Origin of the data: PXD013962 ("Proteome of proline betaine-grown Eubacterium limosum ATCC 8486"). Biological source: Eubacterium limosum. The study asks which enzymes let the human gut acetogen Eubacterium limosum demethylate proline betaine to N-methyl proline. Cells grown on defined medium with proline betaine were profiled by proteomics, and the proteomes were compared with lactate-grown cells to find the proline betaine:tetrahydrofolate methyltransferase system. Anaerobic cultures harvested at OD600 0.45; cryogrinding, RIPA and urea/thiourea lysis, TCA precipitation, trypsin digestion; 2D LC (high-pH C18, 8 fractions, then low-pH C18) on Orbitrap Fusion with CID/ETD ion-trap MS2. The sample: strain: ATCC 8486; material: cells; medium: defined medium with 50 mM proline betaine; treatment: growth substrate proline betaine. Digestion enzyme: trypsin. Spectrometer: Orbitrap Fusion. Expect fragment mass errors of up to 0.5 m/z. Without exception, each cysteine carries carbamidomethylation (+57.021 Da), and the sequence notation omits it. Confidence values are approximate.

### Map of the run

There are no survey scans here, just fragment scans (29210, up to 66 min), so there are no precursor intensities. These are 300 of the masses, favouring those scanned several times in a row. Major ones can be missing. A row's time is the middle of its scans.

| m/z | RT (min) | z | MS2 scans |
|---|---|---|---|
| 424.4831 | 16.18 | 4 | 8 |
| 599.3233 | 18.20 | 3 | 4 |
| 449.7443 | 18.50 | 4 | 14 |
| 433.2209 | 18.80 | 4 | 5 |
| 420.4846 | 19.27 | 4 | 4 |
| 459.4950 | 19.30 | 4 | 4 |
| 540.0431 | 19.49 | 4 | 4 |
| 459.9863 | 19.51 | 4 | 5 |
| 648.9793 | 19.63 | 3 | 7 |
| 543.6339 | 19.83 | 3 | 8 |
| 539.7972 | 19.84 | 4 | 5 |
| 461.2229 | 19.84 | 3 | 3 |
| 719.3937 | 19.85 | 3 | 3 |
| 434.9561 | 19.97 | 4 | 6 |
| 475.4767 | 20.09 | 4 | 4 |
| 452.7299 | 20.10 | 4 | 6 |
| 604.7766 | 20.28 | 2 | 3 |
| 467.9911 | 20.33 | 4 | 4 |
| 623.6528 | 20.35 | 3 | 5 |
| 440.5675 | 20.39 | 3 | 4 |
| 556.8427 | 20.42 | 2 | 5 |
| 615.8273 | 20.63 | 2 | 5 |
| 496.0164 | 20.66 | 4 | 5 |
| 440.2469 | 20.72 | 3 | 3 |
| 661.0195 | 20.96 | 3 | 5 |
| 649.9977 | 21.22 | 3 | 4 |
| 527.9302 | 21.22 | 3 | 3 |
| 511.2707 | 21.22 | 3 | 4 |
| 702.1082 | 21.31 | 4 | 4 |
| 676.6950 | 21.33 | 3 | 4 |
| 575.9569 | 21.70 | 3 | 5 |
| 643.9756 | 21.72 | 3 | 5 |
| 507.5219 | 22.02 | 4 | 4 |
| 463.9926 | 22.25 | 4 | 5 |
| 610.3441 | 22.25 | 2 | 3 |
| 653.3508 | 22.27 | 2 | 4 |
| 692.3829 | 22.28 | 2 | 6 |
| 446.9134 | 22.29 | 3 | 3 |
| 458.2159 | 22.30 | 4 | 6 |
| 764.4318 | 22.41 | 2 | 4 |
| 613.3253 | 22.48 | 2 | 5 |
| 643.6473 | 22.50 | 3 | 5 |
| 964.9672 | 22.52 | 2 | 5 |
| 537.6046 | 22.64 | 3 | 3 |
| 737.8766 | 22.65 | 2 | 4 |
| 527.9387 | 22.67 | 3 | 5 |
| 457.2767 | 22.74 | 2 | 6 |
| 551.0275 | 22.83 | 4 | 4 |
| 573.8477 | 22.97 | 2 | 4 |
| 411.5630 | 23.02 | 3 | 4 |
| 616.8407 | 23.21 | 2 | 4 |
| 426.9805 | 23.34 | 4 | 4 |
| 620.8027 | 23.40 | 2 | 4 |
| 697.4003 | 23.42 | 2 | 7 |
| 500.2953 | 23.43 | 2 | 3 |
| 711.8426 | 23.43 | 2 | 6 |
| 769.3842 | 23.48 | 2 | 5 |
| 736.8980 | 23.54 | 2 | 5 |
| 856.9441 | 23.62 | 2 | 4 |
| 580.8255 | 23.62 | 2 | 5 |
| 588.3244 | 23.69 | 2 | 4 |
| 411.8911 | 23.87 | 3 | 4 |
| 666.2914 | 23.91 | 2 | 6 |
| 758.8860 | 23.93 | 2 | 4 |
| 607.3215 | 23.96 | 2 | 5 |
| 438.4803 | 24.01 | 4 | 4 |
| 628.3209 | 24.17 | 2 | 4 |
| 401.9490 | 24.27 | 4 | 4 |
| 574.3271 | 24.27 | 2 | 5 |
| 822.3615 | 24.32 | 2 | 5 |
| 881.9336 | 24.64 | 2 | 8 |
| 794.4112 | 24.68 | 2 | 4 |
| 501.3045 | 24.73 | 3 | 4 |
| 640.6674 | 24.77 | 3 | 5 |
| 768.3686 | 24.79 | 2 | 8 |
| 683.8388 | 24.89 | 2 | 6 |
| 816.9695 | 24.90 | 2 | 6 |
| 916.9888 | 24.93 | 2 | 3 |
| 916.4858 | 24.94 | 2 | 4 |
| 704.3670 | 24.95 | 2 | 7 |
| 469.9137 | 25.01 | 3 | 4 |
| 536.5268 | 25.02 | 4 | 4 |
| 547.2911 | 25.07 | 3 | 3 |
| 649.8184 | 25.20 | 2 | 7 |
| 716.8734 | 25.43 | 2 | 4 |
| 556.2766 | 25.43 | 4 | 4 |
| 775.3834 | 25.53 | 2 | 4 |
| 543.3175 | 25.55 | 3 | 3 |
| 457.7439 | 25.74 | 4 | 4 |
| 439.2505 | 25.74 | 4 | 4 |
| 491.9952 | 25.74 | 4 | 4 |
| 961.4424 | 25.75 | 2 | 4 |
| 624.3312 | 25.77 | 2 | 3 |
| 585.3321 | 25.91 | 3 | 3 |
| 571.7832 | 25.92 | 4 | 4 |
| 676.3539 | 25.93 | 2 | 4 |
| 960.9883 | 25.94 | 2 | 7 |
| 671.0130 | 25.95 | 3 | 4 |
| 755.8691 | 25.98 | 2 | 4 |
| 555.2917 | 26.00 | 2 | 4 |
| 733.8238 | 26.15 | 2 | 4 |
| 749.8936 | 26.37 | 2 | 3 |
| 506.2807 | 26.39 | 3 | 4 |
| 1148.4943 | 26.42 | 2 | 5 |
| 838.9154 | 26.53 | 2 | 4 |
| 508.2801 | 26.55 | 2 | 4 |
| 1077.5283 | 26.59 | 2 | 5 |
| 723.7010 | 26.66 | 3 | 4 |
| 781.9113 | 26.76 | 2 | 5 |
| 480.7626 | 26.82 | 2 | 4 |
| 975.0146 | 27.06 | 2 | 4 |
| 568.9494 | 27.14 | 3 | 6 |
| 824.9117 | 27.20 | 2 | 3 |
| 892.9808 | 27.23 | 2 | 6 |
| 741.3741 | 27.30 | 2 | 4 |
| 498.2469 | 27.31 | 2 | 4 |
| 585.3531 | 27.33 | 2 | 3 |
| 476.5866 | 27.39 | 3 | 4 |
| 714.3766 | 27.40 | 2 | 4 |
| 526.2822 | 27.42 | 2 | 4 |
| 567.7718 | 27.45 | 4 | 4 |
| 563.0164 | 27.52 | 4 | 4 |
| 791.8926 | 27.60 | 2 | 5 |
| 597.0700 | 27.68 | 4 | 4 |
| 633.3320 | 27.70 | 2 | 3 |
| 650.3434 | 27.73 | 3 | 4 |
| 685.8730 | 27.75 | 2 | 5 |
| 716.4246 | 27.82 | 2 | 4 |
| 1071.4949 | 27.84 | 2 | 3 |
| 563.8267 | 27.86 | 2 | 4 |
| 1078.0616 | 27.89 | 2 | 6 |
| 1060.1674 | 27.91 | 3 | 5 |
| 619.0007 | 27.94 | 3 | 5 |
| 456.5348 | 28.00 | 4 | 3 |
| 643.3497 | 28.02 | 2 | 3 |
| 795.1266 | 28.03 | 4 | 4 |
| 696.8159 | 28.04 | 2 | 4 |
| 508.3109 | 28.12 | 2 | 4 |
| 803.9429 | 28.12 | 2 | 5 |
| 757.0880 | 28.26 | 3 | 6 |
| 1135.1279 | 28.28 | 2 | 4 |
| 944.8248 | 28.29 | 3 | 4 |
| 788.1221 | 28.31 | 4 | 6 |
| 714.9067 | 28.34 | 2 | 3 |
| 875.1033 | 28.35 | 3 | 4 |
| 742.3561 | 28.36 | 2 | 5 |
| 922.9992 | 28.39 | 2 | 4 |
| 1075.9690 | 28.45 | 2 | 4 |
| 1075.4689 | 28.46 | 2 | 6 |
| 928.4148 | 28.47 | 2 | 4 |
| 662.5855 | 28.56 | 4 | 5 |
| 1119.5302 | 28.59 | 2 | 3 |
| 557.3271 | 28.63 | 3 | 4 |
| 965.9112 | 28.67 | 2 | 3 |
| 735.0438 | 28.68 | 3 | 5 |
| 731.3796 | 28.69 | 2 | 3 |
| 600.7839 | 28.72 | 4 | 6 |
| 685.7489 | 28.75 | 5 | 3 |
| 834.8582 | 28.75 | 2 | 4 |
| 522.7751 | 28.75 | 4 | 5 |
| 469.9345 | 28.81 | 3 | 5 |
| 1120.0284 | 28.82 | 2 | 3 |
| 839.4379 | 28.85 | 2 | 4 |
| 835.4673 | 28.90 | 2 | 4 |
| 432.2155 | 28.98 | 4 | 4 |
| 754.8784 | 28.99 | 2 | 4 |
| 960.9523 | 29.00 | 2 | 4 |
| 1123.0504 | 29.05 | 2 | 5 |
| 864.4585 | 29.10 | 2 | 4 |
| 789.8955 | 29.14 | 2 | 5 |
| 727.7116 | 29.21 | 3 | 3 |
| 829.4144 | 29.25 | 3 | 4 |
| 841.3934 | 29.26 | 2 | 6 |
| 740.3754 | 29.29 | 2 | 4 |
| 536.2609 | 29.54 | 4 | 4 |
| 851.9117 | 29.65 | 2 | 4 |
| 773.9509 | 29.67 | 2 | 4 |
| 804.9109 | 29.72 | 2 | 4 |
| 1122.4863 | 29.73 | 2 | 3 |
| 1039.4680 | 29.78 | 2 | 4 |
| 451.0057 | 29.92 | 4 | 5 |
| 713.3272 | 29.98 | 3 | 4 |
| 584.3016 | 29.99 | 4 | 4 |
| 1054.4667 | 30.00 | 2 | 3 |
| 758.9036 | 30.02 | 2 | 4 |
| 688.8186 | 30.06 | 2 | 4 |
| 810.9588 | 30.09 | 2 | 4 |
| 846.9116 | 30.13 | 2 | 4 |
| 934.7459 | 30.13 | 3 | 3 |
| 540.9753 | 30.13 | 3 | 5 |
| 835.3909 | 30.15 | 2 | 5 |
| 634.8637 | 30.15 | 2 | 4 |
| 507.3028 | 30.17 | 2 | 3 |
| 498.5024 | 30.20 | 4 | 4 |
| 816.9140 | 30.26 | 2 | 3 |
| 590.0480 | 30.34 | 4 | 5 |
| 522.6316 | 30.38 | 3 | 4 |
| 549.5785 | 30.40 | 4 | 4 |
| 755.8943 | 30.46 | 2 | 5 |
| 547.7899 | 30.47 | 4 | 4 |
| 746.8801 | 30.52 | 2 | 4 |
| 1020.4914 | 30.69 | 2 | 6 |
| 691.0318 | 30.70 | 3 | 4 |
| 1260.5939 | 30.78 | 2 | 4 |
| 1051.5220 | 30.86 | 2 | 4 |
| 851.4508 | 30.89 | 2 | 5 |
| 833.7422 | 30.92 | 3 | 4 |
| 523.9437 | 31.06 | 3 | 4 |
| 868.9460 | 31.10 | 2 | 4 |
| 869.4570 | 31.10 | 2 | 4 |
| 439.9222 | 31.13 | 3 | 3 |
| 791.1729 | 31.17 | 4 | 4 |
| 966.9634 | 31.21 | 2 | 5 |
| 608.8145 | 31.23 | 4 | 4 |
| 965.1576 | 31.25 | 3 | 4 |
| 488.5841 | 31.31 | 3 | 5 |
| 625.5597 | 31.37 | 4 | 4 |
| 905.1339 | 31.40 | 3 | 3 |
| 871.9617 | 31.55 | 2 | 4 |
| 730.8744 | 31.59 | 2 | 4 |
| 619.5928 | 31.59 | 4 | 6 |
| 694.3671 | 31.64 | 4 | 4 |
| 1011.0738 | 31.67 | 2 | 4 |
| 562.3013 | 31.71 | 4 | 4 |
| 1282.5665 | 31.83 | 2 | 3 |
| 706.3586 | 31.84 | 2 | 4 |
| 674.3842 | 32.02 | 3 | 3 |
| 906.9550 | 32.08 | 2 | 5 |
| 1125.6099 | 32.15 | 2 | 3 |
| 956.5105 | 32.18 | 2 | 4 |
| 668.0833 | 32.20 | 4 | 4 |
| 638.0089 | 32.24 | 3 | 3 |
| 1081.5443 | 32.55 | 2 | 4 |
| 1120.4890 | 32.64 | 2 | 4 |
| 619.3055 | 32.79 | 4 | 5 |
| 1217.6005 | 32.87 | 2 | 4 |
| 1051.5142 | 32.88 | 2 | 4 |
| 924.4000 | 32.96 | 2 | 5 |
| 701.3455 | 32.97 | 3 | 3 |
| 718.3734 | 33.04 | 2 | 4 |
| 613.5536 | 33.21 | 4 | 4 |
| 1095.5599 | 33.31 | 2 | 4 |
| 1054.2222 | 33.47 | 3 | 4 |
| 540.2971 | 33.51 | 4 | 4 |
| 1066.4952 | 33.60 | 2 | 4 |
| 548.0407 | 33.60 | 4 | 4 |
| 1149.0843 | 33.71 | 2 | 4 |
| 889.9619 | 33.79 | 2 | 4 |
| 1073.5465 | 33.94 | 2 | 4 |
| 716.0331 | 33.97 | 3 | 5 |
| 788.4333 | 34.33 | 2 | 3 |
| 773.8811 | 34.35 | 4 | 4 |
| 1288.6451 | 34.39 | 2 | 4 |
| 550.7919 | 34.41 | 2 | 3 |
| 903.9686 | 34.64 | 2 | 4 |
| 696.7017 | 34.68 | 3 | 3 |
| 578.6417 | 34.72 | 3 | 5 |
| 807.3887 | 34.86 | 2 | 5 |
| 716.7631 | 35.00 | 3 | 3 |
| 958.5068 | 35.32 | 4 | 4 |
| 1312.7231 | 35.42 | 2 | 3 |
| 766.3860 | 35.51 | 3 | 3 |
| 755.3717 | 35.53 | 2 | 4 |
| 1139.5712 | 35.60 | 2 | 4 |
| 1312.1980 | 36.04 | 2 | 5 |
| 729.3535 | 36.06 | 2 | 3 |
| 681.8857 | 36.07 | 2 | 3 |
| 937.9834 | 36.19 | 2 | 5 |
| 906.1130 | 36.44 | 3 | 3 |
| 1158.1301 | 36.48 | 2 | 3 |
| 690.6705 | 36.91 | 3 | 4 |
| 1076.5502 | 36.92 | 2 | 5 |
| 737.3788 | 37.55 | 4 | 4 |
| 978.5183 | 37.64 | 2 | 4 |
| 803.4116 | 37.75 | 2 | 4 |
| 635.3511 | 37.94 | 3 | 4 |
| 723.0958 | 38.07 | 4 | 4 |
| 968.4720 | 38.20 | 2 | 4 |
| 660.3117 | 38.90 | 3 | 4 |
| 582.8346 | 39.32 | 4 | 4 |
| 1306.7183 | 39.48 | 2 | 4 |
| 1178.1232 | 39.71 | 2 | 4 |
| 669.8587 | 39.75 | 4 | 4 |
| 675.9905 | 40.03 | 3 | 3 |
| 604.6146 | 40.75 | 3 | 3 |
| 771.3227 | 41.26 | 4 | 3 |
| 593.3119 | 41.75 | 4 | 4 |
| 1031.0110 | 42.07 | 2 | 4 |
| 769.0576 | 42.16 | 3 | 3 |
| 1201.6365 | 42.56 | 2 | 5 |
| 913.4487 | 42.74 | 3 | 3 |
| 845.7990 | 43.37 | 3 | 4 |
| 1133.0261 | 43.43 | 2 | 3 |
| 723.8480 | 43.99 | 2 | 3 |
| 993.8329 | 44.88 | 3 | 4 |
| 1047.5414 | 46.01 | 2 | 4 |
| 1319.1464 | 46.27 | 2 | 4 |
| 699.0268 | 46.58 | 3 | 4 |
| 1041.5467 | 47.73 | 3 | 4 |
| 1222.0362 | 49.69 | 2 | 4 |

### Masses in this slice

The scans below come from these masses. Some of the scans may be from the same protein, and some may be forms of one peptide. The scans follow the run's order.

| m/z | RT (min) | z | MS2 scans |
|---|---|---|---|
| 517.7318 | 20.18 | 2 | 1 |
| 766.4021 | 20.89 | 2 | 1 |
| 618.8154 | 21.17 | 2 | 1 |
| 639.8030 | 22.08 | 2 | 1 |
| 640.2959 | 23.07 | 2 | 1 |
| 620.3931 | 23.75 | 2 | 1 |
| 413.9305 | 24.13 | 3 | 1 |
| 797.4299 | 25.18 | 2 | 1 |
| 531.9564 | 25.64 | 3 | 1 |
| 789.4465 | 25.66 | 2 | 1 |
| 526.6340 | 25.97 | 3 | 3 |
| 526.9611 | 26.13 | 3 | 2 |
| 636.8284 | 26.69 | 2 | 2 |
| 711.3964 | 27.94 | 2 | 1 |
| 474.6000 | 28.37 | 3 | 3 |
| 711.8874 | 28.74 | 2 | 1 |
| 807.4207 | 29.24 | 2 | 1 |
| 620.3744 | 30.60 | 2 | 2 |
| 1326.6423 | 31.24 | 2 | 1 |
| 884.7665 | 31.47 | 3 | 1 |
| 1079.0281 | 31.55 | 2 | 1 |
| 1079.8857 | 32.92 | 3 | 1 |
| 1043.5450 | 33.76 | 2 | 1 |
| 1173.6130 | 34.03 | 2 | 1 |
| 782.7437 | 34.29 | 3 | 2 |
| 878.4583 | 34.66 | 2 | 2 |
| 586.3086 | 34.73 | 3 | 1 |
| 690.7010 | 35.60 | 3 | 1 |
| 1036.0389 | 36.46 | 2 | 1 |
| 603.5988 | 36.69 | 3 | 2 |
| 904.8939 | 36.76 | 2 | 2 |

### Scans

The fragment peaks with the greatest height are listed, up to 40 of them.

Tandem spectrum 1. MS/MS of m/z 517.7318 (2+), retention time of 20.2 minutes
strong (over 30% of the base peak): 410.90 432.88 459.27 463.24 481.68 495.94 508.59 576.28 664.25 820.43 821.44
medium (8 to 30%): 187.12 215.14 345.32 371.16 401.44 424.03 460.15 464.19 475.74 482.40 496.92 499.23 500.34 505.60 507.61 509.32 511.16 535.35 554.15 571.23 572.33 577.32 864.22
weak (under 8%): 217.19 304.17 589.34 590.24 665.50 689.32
Candidate: DVN(+0.98)EIGACR
Probability: 0.90
Also possible: -
Annotation:
mz,ion
187.12,a2
215.14,b2
410.90,y7(2+)
459.27,b4
463.24,y4
508.59,parent-H2O(2+)
572.33,b5
576.28,y5
577.32,y5+i
820.43,y7
821.44,y7+i

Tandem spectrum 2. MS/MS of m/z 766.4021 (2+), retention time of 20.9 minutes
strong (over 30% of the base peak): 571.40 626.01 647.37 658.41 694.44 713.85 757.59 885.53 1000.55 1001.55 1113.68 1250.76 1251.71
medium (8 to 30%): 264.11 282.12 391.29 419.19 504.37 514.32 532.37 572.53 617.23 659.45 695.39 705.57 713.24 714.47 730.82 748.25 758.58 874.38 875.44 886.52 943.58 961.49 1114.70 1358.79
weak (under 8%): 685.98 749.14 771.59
Candidate: SGHHIDNLSPSIVR
Probability: 0.99
Also possible: -
Annotation:
mz,ion
264.11,b3-H2O
282.12,b3
391.29,a4
419.19,b4
504.37,a5
514.32,b5-H2O
532.37,b5
571.40,y5
572.53,y5+i
626.01,y11(2+)
647.37,b6
658.41,y6
659.45,y6+i
694.44,y12(2+)
757.59,parent-H2O(2+)
771.59,y7
874.38,b8
875.44,b8+i
885.53,y8
886.52,y8+i
943.58,b9-H2O
961.49,b9
1000.55,y9
1001.55,y9+i
1113.68,y10
1114.70,y10+i
1250.76,y11
1251.71,y11+i

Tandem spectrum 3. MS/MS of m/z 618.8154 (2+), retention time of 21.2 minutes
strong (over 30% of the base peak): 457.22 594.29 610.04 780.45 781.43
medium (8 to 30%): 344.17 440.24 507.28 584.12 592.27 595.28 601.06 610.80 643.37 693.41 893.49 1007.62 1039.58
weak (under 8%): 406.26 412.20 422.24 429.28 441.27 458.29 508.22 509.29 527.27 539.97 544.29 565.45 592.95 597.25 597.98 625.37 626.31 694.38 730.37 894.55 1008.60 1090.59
Candidate: TGANISVSTMQK
Probability: 0.99
Also possible: -
Annotation:
mz,ion
344.17,b4
406.26,y3
429.28,a5
440.24,b5-NH3
441.27,b5-NH3+i
457.22,b5
458.29,b5+i
507.28,y4
508.22,y4+i
527.27,b6-NH3
539.97,y10(2+)
544.29,b6
594.29,y5
595.28,y5+i
610.04,parent-H2O(2+)
625.37,b7-H2O
643.37,b7
693.41,y6
694.38,y6+i
730.37,b8
780.45,y7
781.43,y7+i
893.49,y8
894.55,y8+i
1007.62,y9
1008.60,y9+i
1090.59,b11

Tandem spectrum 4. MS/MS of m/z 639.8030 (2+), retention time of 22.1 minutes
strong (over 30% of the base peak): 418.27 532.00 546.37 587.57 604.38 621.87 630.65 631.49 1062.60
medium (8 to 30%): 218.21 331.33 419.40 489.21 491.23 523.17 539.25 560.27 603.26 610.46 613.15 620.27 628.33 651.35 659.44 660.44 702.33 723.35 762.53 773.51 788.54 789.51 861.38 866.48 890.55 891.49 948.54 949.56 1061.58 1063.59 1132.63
Candidate: SENCELQSLAK
Probability: 0.99
Also possible: -
Annotation:
mz,ion
218.21,y2
331.33,y3
418.27,y4
419.40,y4+i
491.23,b4
532.00,y9(2+)
546.37,y5
587.57,y10-H2O(2+)
603.26,b5-NH3
620.27,b5
630.65,parent-H2O(2+)
659.44,y6
660.44,y6+i
788.54,y7
789.51,y7+i
861.38,b7
948.54,y8
949.56,y8+i
1061.58,b9
1062.60,y9
1063.59,y9+i
1132.63,b10

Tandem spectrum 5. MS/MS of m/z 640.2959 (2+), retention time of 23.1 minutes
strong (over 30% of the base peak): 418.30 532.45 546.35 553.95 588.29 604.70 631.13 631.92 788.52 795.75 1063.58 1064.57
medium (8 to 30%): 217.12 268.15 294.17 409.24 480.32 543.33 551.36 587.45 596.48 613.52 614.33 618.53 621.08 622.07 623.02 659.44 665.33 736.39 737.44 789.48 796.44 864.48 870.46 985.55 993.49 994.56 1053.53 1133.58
Against scan 4, this peptide measures about 0.99 Da heavier. The peaks in common include that scan's y4, y5, y6, y7 and y9(2+).
Candidate: SEN(+0.98)CELQSLAK
Probability: 0.98
Also possible: -
Annotation:
mz,ion
217.12,b2
418.30,y4
532.45,y9(2+)
546.35,y5
621.08,b5
631.13,parent-H2O(2+)
659.44,y6
788.52,y7
789.48,y7+i
1063.58,y9
1064.57,y9+i
1133.58,b10

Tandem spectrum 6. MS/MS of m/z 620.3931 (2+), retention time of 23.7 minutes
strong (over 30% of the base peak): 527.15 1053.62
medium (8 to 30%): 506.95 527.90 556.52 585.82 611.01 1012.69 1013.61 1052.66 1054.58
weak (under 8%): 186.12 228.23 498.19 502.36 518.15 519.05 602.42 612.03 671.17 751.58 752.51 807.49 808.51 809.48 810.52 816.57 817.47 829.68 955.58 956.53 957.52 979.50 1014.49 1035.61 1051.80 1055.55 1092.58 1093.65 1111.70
Candidate: KVPVNSIILTR
Probability: 0.65
Also possible: none of these, probability 0.35
Annotation:
mz,ion
502.36,y4
506.95,y9(2+)
556.52,y10(2+)
816.57,y7
817.47,y7+i
1012.69,y9
1013.61,y9+i

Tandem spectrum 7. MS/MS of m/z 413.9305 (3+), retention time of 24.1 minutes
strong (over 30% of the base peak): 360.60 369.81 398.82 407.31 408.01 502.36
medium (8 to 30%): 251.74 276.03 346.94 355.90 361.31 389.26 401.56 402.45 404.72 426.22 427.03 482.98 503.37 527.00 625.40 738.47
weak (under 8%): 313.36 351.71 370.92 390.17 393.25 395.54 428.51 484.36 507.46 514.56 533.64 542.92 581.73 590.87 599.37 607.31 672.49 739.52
Candidate: KVPVNSIILTR
Probability: 0.99
Also possible: -
Annotation:
mz,ion
251.74,y4(2+)
313.36,b6(2+)
351.71,y6(2+)
369.81,b7(2+)
389.26,y3
390.17,y3+i
408.01,parent-H2O(3+)
426.22,b8(2+)
482.98,b9(2+)
484.36,y4-H2O
502.36,y4
503.37,y4+i
625.40,b6
738.47,b7
739.52,b7+i

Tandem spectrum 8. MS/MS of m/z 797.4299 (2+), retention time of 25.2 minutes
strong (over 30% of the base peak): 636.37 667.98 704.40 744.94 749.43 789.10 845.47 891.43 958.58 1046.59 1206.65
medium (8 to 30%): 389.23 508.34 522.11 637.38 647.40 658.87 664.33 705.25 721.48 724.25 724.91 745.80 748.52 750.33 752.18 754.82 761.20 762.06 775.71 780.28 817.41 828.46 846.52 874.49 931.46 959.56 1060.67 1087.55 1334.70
Candidate: RHNIDIPTLCNLK
Probability: 0.99
Also possible: -
Annotation:
mz,ion
636.37,b5
637.38,b5+i
647.40,y5
667.98,b11(2+)
721.48,a6
748.52,y6
749.43,b6
750.33,b6+i
828.46,b7-H2O or y7-NH3
845.47,y7
846.52,b7
958.58,y8
959.56,y8+i
1060.67,b9
1334.70,b11

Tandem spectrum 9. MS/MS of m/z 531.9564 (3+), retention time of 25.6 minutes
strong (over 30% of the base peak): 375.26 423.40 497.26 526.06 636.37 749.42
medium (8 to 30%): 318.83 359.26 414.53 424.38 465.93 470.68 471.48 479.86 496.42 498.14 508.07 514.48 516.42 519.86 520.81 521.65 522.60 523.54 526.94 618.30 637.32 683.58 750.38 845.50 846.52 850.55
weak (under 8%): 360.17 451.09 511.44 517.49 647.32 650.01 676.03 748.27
Same neutral mass as scan 8, in a different charge state and at about the same time. Shared peaks include that scan's b5, b6, y5 and y7.
Candidate: RHNIDIPTLCNLK
Probability: 0.90
Also possible: -
Annotation:
mz,ion
318.83,b5(2+)
423.40,y7(2+)
479.86,y8(2+)
526.06,parent-H2O(3+)
618.30,b5-H2O
636.37,b5
637.32,b5+i
647.32,y5
749.42,b6
750.38,b6+i
845.50,y7

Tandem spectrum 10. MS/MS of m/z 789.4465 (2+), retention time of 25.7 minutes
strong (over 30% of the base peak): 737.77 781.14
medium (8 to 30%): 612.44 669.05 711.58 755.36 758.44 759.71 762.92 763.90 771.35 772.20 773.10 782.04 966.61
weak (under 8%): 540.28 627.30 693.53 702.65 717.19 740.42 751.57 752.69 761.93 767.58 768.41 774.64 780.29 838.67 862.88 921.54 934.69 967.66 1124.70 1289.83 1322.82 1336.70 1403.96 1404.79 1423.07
Candidate: RVNLELILSNHNR
Probability: 0.99
Also possible: -
Annotation:
mz,ion
540.28,y4
612.44,b5
627.30,y5
711.58,y12(2+)
740.42,y6
838.67,b7
934.69,b8-NH3
966.61,y8
967.66,y8+i
1124.70,a10
1289.83,b11
1322.82,y11

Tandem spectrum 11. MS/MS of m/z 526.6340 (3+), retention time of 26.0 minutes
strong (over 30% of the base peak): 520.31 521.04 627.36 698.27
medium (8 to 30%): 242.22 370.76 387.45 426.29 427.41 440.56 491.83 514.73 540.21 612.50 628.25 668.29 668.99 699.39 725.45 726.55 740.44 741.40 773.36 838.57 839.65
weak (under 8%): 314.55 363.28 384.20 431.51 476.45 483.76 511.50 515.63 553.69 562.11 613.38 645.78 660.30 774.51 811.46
The same neutral mass as scan 10, at another charge and at about the same time. Recurring here: scan 10's b5, b7, y4, y5 and y6.
Candidate: RVNLELILSNHNR
Probability: 0.99
Also possible: -
Annotation:
mz,ion
242.22,b4(2+)
363.28,b6(2+)
370.76,y6(2+)
426.29,y3
476.45,b8(2+)
483.76,y8(2+)
521.04,parent-H2O(3+)
540.21,y4
612.50,b5
613.38,b5+i
627.36,y5
628.25,y5+i
725.45,b6
726.55,b6+i
740.44,y6
741.40,y6+i
838.57,b7
839.65,b7+i

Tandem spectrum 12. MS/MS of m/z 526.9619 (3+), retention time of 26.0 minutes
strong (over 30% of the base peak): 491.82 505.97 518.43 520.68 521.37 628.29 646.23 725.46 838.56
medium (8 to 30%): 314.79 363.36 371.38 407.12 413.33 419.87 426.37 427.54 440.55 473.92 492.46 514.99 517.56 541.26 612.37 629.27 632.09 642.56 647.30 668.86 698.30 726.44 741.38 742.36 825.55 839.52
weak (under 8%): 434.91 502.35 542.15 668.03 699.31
Against scan 11, the neutral mass is about 0.98 Da heavier. Shared peaks include that scan's b5, b6, b6(2+), b7 and y3.
Candidate: RVNLELILSN(+0.98)HNR
Probability: 0.90
Also possible: RVNLELILSNHN(+0.98)R, probability 0.05
Annotation for the leading candidate:
mz,ion
314.79,y5(2+)
363.36,b6(2+)
371.38,y6(2+)
419.87,b7(2+)
426.37,y3
521.37,parent-H2O(3+)
541.26,y4
542.15,y4+i
612.37,b5
628.29,y5
629.27,y5+i
646.23,b11(2+)
725.46,b6
726.44,b6+i
741.38,y6
742.36,y6+i
838.56,b7
839.52,b7+i

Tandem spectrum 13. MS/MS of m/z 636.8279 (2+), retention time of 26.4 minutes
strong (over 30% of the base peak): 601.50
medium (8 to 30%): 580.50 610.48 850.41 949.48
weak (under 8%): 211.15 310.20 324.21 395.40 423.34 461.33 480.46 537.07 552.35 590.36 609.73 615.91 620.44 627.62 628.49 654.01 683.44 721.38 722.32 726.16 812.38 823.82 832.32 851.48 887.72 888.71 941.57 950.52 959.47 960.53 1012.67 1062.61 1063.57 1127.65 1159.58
Candidate: LPLVEMEEANK
Probability: 0.99
Also possible: -
Annotation:
mz,ion
211.15,b2
395.40,a4
423.34,b4
461.33,y4
552.35,b5
580.50,y10(2+)
590.36,y5
683.44,b6
721.38,y6
722.32,y6+i
812.38,b7
850.41,y7
851.48,y7+i
941.57,b8
949.48,y8
950.52,y8+i
1062.61,y9
1063.57,y9+i

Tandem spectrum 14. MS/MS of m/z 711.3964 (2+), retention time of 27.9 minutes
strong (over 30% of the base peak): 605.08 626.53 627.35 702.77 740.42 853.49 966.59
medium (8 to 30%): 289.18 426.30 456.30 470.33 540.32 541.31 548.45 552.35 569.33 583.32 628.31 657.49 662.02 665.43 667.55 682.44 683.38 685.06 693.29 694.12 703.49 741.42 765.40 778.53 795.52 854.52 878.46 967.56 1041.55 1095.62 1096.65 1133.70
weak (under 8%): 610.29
Relative to scan 10, this peptide measures about 156.10 Da lighter. Shared peaks include that scan's y4, y5, y6 and y8. Moved by the same mass: that scan's b5 to 456.30 (b4 here), b7 to 682.44 (b6 here), b11 to 1133.70 (b10 here).
Candidate: VNLELILSNHNR
Probability: 0.99
Also possible: -
Annotation:
mz,ion
289.18,y2
426.30,y3
456.30,b4
540.32,y4
541.31,y4+i
548.45,y9(2+)
552.35,b5-NH3
569.33,b5
605.08,y10(2+)
610.29,y5-NH3
627.35,y5
628.31,y5+i
662.02,y11(2+)
665.43,b6-NH3
682.44,b6
683.38,b6+i
702.77,parent-H2O(2+)
740.42,y6
741.42,y6+i
778.53,b7-NH3
795.52,b7
853.49,y7
854.52,y7+i
966.59,y8
967.56,y8+i
1095.62,y9
1096.65,y9+i
1133.70,b10

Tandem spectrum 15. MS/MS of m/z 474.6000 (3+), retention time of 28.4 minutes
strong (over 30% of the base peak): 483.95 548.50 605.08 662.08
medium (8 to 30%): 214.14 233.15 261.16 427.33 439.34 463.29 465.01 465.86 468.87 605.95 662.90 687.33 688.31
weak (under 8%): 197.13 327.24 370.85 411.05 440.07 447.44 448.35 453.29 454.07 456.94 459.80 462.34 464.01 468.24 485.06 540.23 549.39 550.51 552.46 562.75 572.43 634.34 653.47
The same neutral mass as scan 14, in a different charge state and at about the same time. Recurring here: scan 14's y4, y9(2+), y10(2+) and y11(2+).
Candidate: VNLELILSNHNR
Probability: 0.99
Also possible: -
Annotation:
mz,ion
197.13,b2-NH3
214.14,b2
327.24,b3
370.85,y6(2+)
427.33,y7(2+)
439.34,b4-NH3
468.87,parent-H2O(3+)
483.95,y8(2+)
540.23,y4
548.50,y9(2+)
605.08,y10(2+)
662.08,y11(2+)

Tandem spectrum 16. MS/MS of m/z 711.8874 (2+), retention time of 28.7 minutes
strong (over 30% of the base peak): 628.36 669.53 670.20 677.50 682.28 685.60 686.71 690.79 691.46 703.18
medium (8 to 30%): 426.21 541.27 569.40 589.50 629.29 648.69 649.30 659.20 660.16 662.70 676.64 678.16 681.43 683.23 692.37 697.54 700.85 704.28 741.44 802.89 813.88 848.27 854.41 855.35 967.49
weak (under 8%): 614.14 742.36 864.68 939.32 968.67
Against scan 14, the neutral mass is about 0.98 Da heavier. Shared peaks include scan 14's b5, b6 and y3.
Candidate: VNLELILSN(+0.98)HNR
Probability: 0.75
Also possible: VNLELILSNHN(+0.98)R, probability 0.25
Annotation for the leading candidate:
mz,ion
426.21,y3
541.27,y4
569.40,b5
628.36,y5
629.29,y5+i
682.28,b6
683.23,b6+i
703.18,parent-H2O(2+)
741.44,y6
742.36,y6+i
854.41,y7
855.35,y7+i
864.68,b8-H2O
967.49,y8
968.67,y8+i

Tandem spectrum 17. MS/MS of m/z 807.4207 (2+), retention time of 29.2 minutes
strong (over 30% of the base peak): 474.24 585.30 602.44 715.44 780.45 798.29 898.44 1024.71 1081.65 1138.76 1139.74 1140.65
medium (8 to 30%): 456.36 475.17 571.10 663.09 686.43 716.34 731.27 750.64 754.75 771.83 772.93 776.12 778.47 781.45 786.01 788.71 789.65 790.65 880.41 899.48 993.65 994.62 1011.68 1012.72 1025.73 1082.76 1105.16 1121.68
Candidate: GSSGWGGPLVIQPTEK via the M+1 peak
Probability: 0.99
Also possible: -
Annotation:
mz,ion
456.36,y4-H2O
474.24,y4
602.44,y5
663.09,y12(2+)
686.43,b8
715.44,y6
716.34,y6+i
778.47,y15(2+)
798.29,parent-H2O(2+)
880.41,b10-H2O
898.44,b10
899.48,b10+i
993.65,b11-H2O
994.62,b11-H2O+i
1011.68,b11
1024.71,y9
1025.73,y9+i
1081.65,y10
1082.76,y10+i
1121.68,b12-H2O or y11-NH3
1138.76,y11

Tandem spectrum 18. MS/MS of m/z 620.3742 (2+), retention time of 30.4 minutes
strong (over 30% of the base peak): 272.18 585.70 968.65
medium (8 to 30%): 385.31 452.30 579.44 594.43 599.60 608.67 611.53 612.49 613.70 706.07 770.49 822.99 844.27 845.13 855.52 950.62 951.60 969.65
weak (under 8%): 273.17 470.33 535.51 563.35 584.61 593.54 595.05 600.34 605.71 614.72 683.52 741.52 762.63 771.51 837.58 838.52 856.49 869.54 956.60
Candidate: GIISVSANIIPR
Probability: 0.99
Also possible: -
Annotation:
mz,ion
272.18,y2
385.31,y3
452.30,b5-H2O
470.33,b5
535.51,y10(2+)
594.43,y5-H2O
600.34,a7
611.53,parent-H2O(2+)
683.52,y6
770.49,y7
771.51,y7+i
837.58,b9-H2O
855.52,b9
856.49,b9+i
869.54,y8
950.62,b10-H2O
956.60,y9
968.65,b10
969.65,b10+i

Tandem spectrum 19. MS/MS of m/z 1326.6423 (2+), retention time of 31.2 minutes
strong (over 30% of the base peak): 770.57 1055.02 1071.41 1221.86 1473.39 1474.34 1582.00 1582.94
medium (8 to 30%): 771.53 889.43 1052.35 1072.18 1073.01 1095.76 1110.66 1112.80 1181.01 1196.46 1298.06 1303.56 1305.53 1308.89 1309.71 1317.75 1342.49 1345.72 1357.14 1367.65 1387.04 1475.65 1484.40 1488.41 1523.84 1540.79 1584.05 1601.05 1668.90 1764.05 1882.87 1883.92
Candidate: TCGDKLDVYSGNDDQTLPILSVGGK
Probability: 0.90
Also possible: -
Annotation:
mz,ion
770.57,y8
771.53,y8+i
889.43,b8
1095.76,y11-NH3
1112.80,y11
1196.46,y23(2+)
1317.75,parent-H2O(2+)
1540.79,b14
1601.05,y16
1668.90,b15
1764.05,y17
1882.87,b17
1883.92,b17+i

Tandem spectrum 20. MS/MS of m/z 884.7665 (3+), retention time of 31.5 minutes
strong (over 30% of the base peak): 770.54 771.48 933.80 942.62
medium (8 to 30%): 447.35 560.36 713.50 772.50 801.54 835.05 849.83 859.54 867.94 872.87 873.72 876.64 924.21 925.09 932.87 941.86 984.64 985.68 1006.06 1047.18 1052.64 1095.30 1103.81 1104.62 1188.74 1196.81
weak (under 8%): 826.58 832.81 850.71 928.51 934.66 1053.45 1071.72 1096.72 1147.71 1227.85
Candidate: TCGDKLDVYSGNDDQTLPILSVGGK
Probability: 0.90
Also possible: -
Annotation:
mz,ion
447.35,y5
560.36,y6
713.50,b13(2+)
770.54,y8
771.48,y8+i
835.05,b15(2+)
873.72,y17-H2O(2+)
876.64,b16-H2O(2+)
941.86,b17(2+)
984.64,y10
985.68,y10+i
1047.18,b19(2+)
1052.64,b9
1053.45,b9+i
1103.81,b20(2+)
1196.81,b22(2+)
1227.85,y12

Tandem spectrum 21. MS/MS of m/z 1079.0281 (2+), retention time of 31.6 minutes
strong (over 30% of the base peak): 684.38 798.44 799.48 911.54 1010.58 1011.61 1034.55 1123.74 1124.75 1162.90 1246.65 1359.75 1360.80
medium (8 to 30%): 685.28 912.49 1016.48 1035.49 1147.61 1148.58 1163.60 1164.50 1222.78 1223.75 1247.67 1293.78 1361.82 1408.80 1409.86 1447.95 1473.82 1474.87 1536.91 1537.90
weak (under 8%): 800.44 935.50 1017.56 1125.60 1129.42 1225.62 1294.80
Candidate: YAEEQGADAVLVINPYYNK
Probability: 0.99
Also possible: -
Annotation:
mz,ion
684.38,y5
685.28,y5+i
798.44,y6
799.48,y6+i
911.54,y7
912.49,y7+i
935.50,b9
1010.58,y8
1011.61,y8+i
1016.48,b10-H2O
1034.55,b10
1035.49,b10+i
1123.74,y9
1124.75,y9+i
1147.61,b11
1148.58,b11+i
1222.78,y10
1223.75,y10+i
1246.65,b12
1247.67,b12+i
1293.78,y11
1294.80,y11+i
1359.75,b13
1360.80,b13+i
1408.80,y12
1473.82,b14
1474.87,b14+i
1536.91,y14
1537.90,y14+i

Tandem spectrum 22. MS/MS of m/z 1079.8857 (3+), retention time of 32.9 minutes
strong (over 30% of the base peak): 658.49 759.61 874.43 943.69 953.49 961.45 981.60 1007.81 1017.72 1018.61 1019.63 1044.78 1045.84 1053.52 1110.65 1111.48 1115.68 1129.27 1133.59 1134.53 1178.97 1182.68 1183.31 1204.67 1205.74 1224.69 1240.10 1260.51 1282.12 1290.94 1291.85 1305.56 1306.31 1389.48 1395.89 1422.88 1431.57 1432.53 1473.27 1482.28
Candidate: FITEDIYVSGVKPETIQLADGSDTPIATEK
Probability: 0.90
Also possible: -
Annotation:
mz,ion
658.49,y6
759.61,y7
874.43,y8
943.69,y18(2+)
961.45,y9
981.60,b8
1007.81,y19(2+)
1017.72,b18(2+)
1018.61,y10
1019.63,y10+i
1110.65,b20(2+)
1129.27,y22(2+)
1133.59,y11
1134.53,y11+i
1178.97,y23(2+)
1182.68,b22(2+)
1204.67,y12
1205.74,y12+i
1224.69,b11
1240.10,b23(2+)
1260.51,y24(2+)
1290.94,b24(2+)
1395.89,b26(2+)
1431.57,b27(2+)

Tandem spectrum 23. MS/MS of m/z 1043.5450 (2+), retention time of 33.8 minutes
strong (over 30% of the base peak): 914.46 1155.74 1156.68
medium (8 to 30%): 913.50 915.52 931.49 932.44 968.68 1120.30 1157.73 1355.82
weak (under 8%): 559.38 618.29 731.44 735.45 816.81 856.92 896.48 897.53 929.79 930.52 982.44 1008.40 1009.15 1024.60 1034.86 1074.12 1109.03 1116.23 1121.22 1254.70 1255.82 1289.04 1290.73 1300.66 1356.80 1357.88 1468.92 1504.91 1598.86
Candidate: INNM(+15.99)EITVPEGITVLEAAR
Probability: 0.90
Also possible: -
Annotation:
mz,ion
559.38,y5
618.29,b5
731.44,b6
913.50,b8-H2O
914.46,b8-NH3
915.52,b8-NH3+i
931.49,b8
932.44,b8+i
1155.74,y11
1156.68,y11+i
1254.70,y12
1255.82,y12+i
1355.82,y13
1356.80,y13+i
1468.92,y14

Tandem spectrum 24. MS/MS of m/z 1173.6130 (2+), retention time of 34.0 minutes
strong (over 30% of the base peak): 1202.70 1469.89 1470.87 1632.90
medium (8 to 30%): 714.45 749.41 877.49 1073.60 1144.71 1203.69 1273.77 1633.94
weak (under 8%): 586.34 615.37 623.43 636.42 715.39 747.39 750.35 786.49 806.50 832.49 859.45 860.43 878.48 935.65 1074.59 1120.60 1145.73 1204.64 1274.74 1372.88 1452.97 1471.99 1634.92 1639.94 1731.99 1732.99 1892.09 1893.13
Candidate: ALQAACVYPVAPGIEVFTNTPK
Probability: 0.90
Also possible: -
Annotation:
mz,ion
615.37,b6
714.45,b7
715.39,b7+i
806.50,y7
859.45,b8-H2O
860.43,b8-NH3
877.49,b8
878.48,b8+i
935.65,y8
1073.60,b10
1074.59,b10+i
1144.71,b11
1145.73,b11+i
1202.70,y11
1203.69,y11+i
1273.77,y12
1274.74,y12+i
1372.88,y13
1452.97,y14-NH3
1469.89,y14
1470.87,y14+i
1632.90,y15
1633.94,y15+i
1639.94,b16
1731.99,y16
1732.99,y16+i
1892.09,y17
1893.13,y17+i

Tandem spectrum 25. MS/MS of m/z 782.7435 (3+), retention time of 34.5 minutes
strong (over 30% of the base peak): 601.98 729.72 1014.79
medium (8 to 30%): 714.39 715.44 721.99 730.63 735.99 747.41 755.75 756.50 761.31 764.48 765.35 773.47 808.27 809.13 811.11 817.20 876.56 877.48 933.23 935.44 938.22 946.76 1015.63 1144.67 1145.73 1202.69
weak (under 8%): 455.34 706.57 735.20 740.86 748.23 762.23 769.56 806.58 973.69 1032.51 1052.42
Same neutral mass as scan 24, in a different charge state and at about the same time. The peaks in common include that scan's b7, b8, b11, y7, y8 and y11.
Candidate: ALQAACVYPVAPGIEVFTNTPK
Probability: 0.90
Also possible: -
Annotation:
mz,ion
455.34,b5
601.98,y11(2+)
706.57,b14(2+)
714.39,b7
806.58,y7
817.20,y15(2+)
877.48,b8
935.44,y8
946.76,y17(2+)
1052.42,b20(2+)
1144.67,b11
1145.73,b11+i
1202.69,y11

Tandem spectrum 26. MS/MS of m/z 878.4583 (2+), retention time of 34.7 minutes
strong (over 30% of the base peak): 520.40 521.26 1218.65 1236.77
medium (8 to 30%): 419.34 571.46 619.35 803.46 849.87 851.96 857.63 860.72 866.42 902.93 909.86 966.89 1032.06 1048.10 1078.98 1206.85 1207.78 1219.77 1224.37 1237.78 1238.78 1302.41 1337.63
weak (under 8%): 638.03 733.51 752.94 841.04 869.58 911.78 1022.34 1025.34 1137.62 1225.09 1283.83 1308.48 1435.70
Candidate: STIFTGSCVALVTPFR
Probability: 0.90
Also possible: -
Annotation:
mz,ion
419.34,y3
520.40,y4
521.26,y4+i
619.35,y5
803.46,y7
869.58,parent-H2O(2+)
1137.62,b11
1206.85,y11
1218.65,b12-H2O
1219.77,b12-H2O+i
1236.77,b12
1237.78,b12+i
1337.63,b13

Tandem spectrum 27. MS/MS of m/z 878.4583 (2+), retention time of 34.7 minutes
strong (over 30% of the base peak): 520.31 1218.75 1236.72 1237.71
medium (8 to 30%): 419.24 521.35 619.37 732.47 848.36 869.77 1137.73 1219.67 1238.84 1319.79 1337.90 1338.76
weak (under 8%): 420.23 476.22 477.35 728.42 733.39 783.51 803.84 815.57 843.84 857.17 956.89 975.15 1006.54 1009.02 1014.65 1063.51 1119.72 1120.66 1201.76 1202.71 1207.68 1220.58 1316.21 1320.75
Same precursor as scan 26 and at about the same time. Recurring here: that scan's b11, b12, b13, y3, y4 and y5.
Candidate: STIFTGSCVALVTPFR
Probability: 0.90
Also possible: -
Annotation:
mz,ion
419.24,y3
420.23,y3+i
520.31,y4
521.35,y4+i
619.37,y5
732.47,y6
733.39,y6+i
869.77,parent-H2O(2+)
1006.54,b10-H2O
1119.72,b11-H2O
1120.66,b11-H2O+i
1137.73,b11
1218.75,b12-H2O
1219.67,b12-H2O+i
1236.72,b12
1237.71,b12+i
1319.79,b13-H2O
1320.75,b13-H2O+i
1337.90,b13
1338.76,b13+i

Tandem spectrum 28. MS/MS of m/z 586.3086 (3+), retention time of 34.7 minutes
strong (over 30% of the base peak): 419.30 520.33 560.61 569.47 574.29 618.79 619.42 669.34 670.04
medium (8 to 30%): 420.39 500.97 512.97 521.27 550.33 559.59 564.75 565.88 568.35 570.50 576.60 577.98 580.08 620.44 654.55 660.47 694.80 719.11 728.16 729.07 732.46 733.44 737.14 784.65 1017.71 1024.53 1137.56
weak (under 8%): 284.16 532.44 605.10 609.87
Candidate: STIFTGSCVALVTPFR via the M+1 peak
Probability: 0.99
Also possible: -
Annotation:
mz,ion
284.16,b3-H2O
419.30,y3
420.39,y3+i
512.97,b10(2+)
520.33,y4
521.27,y4+i
550.33,b5
560.61,b11-H2O(2+)
569.47,b11(2+)
580.08,parent-H2O(3+)
609.87,b12-H2O(2+)
618.79,b12(2+)
619.42,y5
620.44,y5+i
654.55,y12(2+)
660.47,b13-H2O(2+)
669.34,b13(2+)
719.11,y13-H2O(2+)
728.16,y13(2+)
732.46,y6
733.44,y6+i
784.65,y14(2+)
1024.53,b10
1137.56,b11

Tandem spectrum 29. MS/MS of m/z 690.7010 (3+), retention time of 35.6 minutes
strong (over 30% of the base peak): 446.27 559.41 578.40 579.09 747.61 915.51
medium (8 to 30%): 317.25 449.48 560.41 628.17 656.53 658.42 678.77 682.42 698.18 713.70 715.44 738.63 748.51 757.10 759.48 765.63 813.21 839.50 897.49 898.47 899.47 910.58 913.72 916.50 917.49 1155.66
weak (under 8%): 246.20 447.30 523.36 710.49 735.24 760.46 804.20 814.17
Relative to scan 23, this peptide measures about 15.99 Da lighter. Recurring here: that scan's y5 and y11. Moved by the same mass: scan 23's b6 to 715.44, b8 to 915.51.
Candidate: INNMEITVPEGITVLEAAR
Probability: 0.99
Also possible: -
Annotation:
mz,ion
246.20,y2
317.25,y3
446.27,y4
447.30,y4+i
559.41,y5
560.41,y5+i
578.40,y11(2+)
628.17,y12(2+)
656.53,b12(2+)
658.42,y6
678.77,y13(2+)
715.44,b6
735.24,y14(2+)
747.61,b14-H2O(2+)
759.48,y7
760.46,y7+i
804.20,b15-H2O(2+)
813.21,b15(2+)
897.49,b8-H2O
898.47,b8-NH3
899.47,b8-NH3+i
915.51,b8
916.50,b8+i
1155.66,y11

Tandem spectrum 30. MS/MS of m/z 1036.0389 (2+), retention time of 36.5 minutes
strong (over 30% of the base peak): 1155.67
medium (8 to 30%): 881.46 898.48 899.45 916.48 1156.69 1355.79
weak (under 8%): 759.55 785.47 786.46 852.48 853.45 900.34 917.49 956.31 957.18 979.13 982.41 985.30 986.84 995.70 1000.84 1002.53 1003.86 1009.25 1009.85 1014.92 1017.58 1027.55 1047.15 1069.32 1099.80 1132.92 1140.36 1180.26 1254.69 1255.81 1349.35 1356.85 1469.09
Candidate: INN(+0.98)MEITVPEGITVLEAAR
Probability: 0.45
Also possible: IN(+0.98)NMEITVPEGITVLEAAR, probability 0.40; none of these, probability 0.15
Annotation for the leading candidate:
mz,ion
759.55,y7
898.48,b8-H2O
916.48,b8
917.49,b8+i
1155.67,y11
1156.69,y11+i
1254.69,y12
1255.81,y12+i
1355.79,y13
1356.85,y13+i

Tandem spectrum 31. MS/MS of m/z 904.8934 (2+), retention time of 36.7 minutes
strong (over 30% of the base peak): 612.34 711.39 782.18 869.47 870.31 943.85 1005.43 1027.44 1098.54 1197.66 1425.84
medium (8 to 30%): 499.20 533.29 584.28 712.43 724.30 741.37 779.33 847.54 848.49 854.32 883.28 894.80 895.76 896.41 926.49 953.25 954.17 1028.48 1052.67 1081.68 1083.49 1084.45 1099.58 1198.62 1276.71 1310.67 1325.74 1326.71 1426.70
Candidate: DMHDLVATFMDGDVDK
Probability: 0.99
Also possible: -
Annotation:
mz,ion
499.20,b4
533.29,y5
584.28,a5
612.34,b5
711.39,b6
712.43,b6+i
779.33,y7
782.18,y14(2+)
847.54,y15(2+)
895.76,parent-H2O(2+)
926.49,y8
1027.44,y9
1028.48,y9+i
1098.54,y10
1099.58,y10+i
1197.66,y11
1198.62,y11+i
1276.71,b11
1310.67,y12
1425.84,y13
1426.70,y13+i

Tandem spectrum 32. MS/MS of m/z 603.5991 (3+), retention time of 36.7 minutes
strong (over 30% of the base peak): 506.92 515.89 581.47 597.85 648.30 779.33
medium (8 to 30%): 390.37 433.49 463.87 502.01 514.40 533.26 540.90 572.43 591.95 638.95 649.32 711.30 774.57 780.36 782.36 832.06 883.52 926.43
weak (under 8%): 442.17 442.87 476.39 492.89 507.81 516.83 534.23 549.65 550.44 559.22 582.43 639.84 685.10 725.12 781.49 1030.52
The same neutral mass as scan 31, in a different charge state and at about the same time. Shared peaks include scan 31's b6, y5, y7 and y8.
Candidate: DMHDLVATFMDGDVDK
Probability: 0.99
Also possible: -
Annotation:
mz,ion
390.37,y7(2+)
433.49,b8-H2O(2+)
442.17,b8(2+)
463.87,y8(2+)
476.39,y4
506.92,b9-H2O(2+)
514.40,y9(2+)
515.89,b9(2+)
533.26,y5
534.23,y5+i
540.90,y10-H2O(2+)
549.65,y10(2+)
572.43,b10-H2O(2+)
581.47,b10(2+)
597.85,parent-H2O(3+)
638.95,b11(2+)
648.30,y6
649.32,y6+i
711.30,b6
774.57,b14(2+)
779.33,y7
780.36,y7+i
782.36,b7
832.06,b15(2+)
883.52,b8
926.43,y8
1030.52,b9

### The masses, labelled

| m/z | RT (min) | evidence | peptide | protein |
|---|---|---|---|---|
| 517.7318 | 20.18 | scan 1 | DVN(+0.98)EIGACR | Ferredoxin (A0AAC9QUW4) |
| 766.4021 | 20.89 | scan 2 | SGHHIDNLSPSIVR | Ferredoxin (A0AAC9QUW4) |
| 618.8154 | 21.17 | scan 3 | TGANISVSTMQK | dapA |
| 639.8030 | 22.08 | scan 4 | SENCELQSLAK | Ferredoxin (A0AAC9QUW4) |
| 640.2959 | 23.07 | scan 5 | SEN(+0.98)CELQSLAK | Ferredoxin (A0AAC9QUW4) |
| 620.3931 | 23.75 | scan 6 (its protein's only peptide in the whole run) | KVPVNSIILTR (uncertain) | aspartate kinase (A0AAC9QUH3), if the peptide is right (rests on one peptide) |
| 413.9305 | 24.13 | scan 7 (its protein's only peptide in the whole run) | KVPVNSIILTR | aspartate kinase (A0AAC9QUH3) (rests on one peptide) |
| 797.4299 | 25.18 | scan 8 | RHNIDIPTLCNLK | Ferredoxin (A0AAC9QUW4) |
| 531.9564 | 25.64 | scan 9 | RHNIDIPTLCNLK | Ferredoxin (A0AAC9QUW4) |
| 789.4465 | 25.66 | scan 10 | RVNLELILSNHNR | Ferredoxin (A0AAC9QUW4) |
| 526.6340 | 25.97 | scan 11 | RVNLELILSNHNR | Ferredoxin (A0AAC9QUW4) |
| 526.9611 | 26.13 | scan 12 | RVNLELILSN(+0.98)HNR (site uncertain) | Ferredoxin (A0AAC9QUW4) |
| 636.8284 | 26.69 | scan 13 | LPLVEMEEANK | dapA |
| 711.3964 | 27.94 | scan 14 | VNLELILSNHNR | Ferredoxin (A0AAC9QUW4) |
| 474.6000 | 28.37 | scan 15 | VNLELILSNHNR | Ferredoxin (A0AAC9QUW4) |
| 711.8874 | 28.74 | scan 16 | VNLELILSN(+0.98)HNR (site uncertain) | Ferredoxin (A0AAC9QUW4) |
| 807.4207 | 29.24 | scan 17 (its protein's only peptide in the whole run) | GSSGWGGPLVIQPTEK via the M+1 peak | PTS sorbitol transporter subunit IIB (A0AAC9QXP1) (rests on one peptide) |
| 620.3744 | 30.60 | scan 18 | GIISVSANIIPR | dapA |
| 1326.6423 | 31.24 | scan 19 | TCGDKLDVYSGNDDQTLPILSVGGK | dapA |
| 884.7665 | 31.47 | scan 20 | TCGDKLDVYSGNDDQTLPILSVGGK | dapA |
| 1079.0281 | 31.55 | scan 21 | YAEEQGADAVLVINPYYNK | dapA |
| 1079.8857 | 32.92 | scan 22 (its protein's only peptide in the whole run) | FITEDIYVSGVKPETIQLADGSDTPIATEK | PTS sorbitol transporter subunit IIB (A0AAC9QXP1) (rests on one peptide) |
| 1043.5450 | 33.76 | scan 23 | INNM(+15.99)EITVPEGITVLEAAR | Ferredoxin (A0AAC9QUW4) |
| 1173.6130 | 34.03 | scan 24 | ALQAACVYPVAPGIEVFTNTPK | Ferredoxin (A0AAC9QUW4) |
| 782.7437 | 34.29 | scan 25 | ALQAACVYPVAPGIEVFTNTPK | Ferredoxin (A0AAC9QUW4) |
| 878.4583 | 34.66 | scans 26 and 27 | STIFTGSCVALVTPFR | dapA |
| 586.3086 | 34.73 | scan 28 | STIFTGSCVALVTPFR via the M+1 peak | dapA |
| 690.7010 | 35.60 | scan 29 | INNMEITVPEGITVLEAAR | Ferredoxin (A0AAC9QUW4) |
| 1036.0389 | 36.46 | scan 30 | INN(+0.98)MEITVPEGITVLEAAR (site uncertain) | Ferredoxin (A0AAC9QUW4) |
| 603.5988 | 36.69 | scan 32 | DMHDLVATFMDGDVDK | dapA |
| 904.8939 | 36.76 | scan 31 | DMHDLVATFMDGDVDK | dapA |

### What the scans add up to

- Scans 1, 2, 4, 5, 8, 9, 10, 11, 12, 14, 15, 16, 23, 24, 25, 29 and 30: 8 peptides of Ferredoxin (B2M23_11935, A0AAC9QUW4). These scans cover residues 10-50, 61-82, 88-100, 108-118 and 132-145 of its 583 residues.
- Scans 3, 13, 18, 19, 20, 21, 26, 27, 28, 31 and 32: 7 peptides of 4-hydroxy-tetrahydrodipicolinate synthase (dapA, A0AAC9QUG3). These scans cover residues 2-17, 93-111, 141-152, 178-230 and 270-280 of its 293 residues.
- Scans 17 and 22: 2 peptides of PTS sorbitol transporter subunit IIB (B2M23_18985, A0AAC9QXP1). These scans cover residues 10-25 and 103-132 of its 329 residues.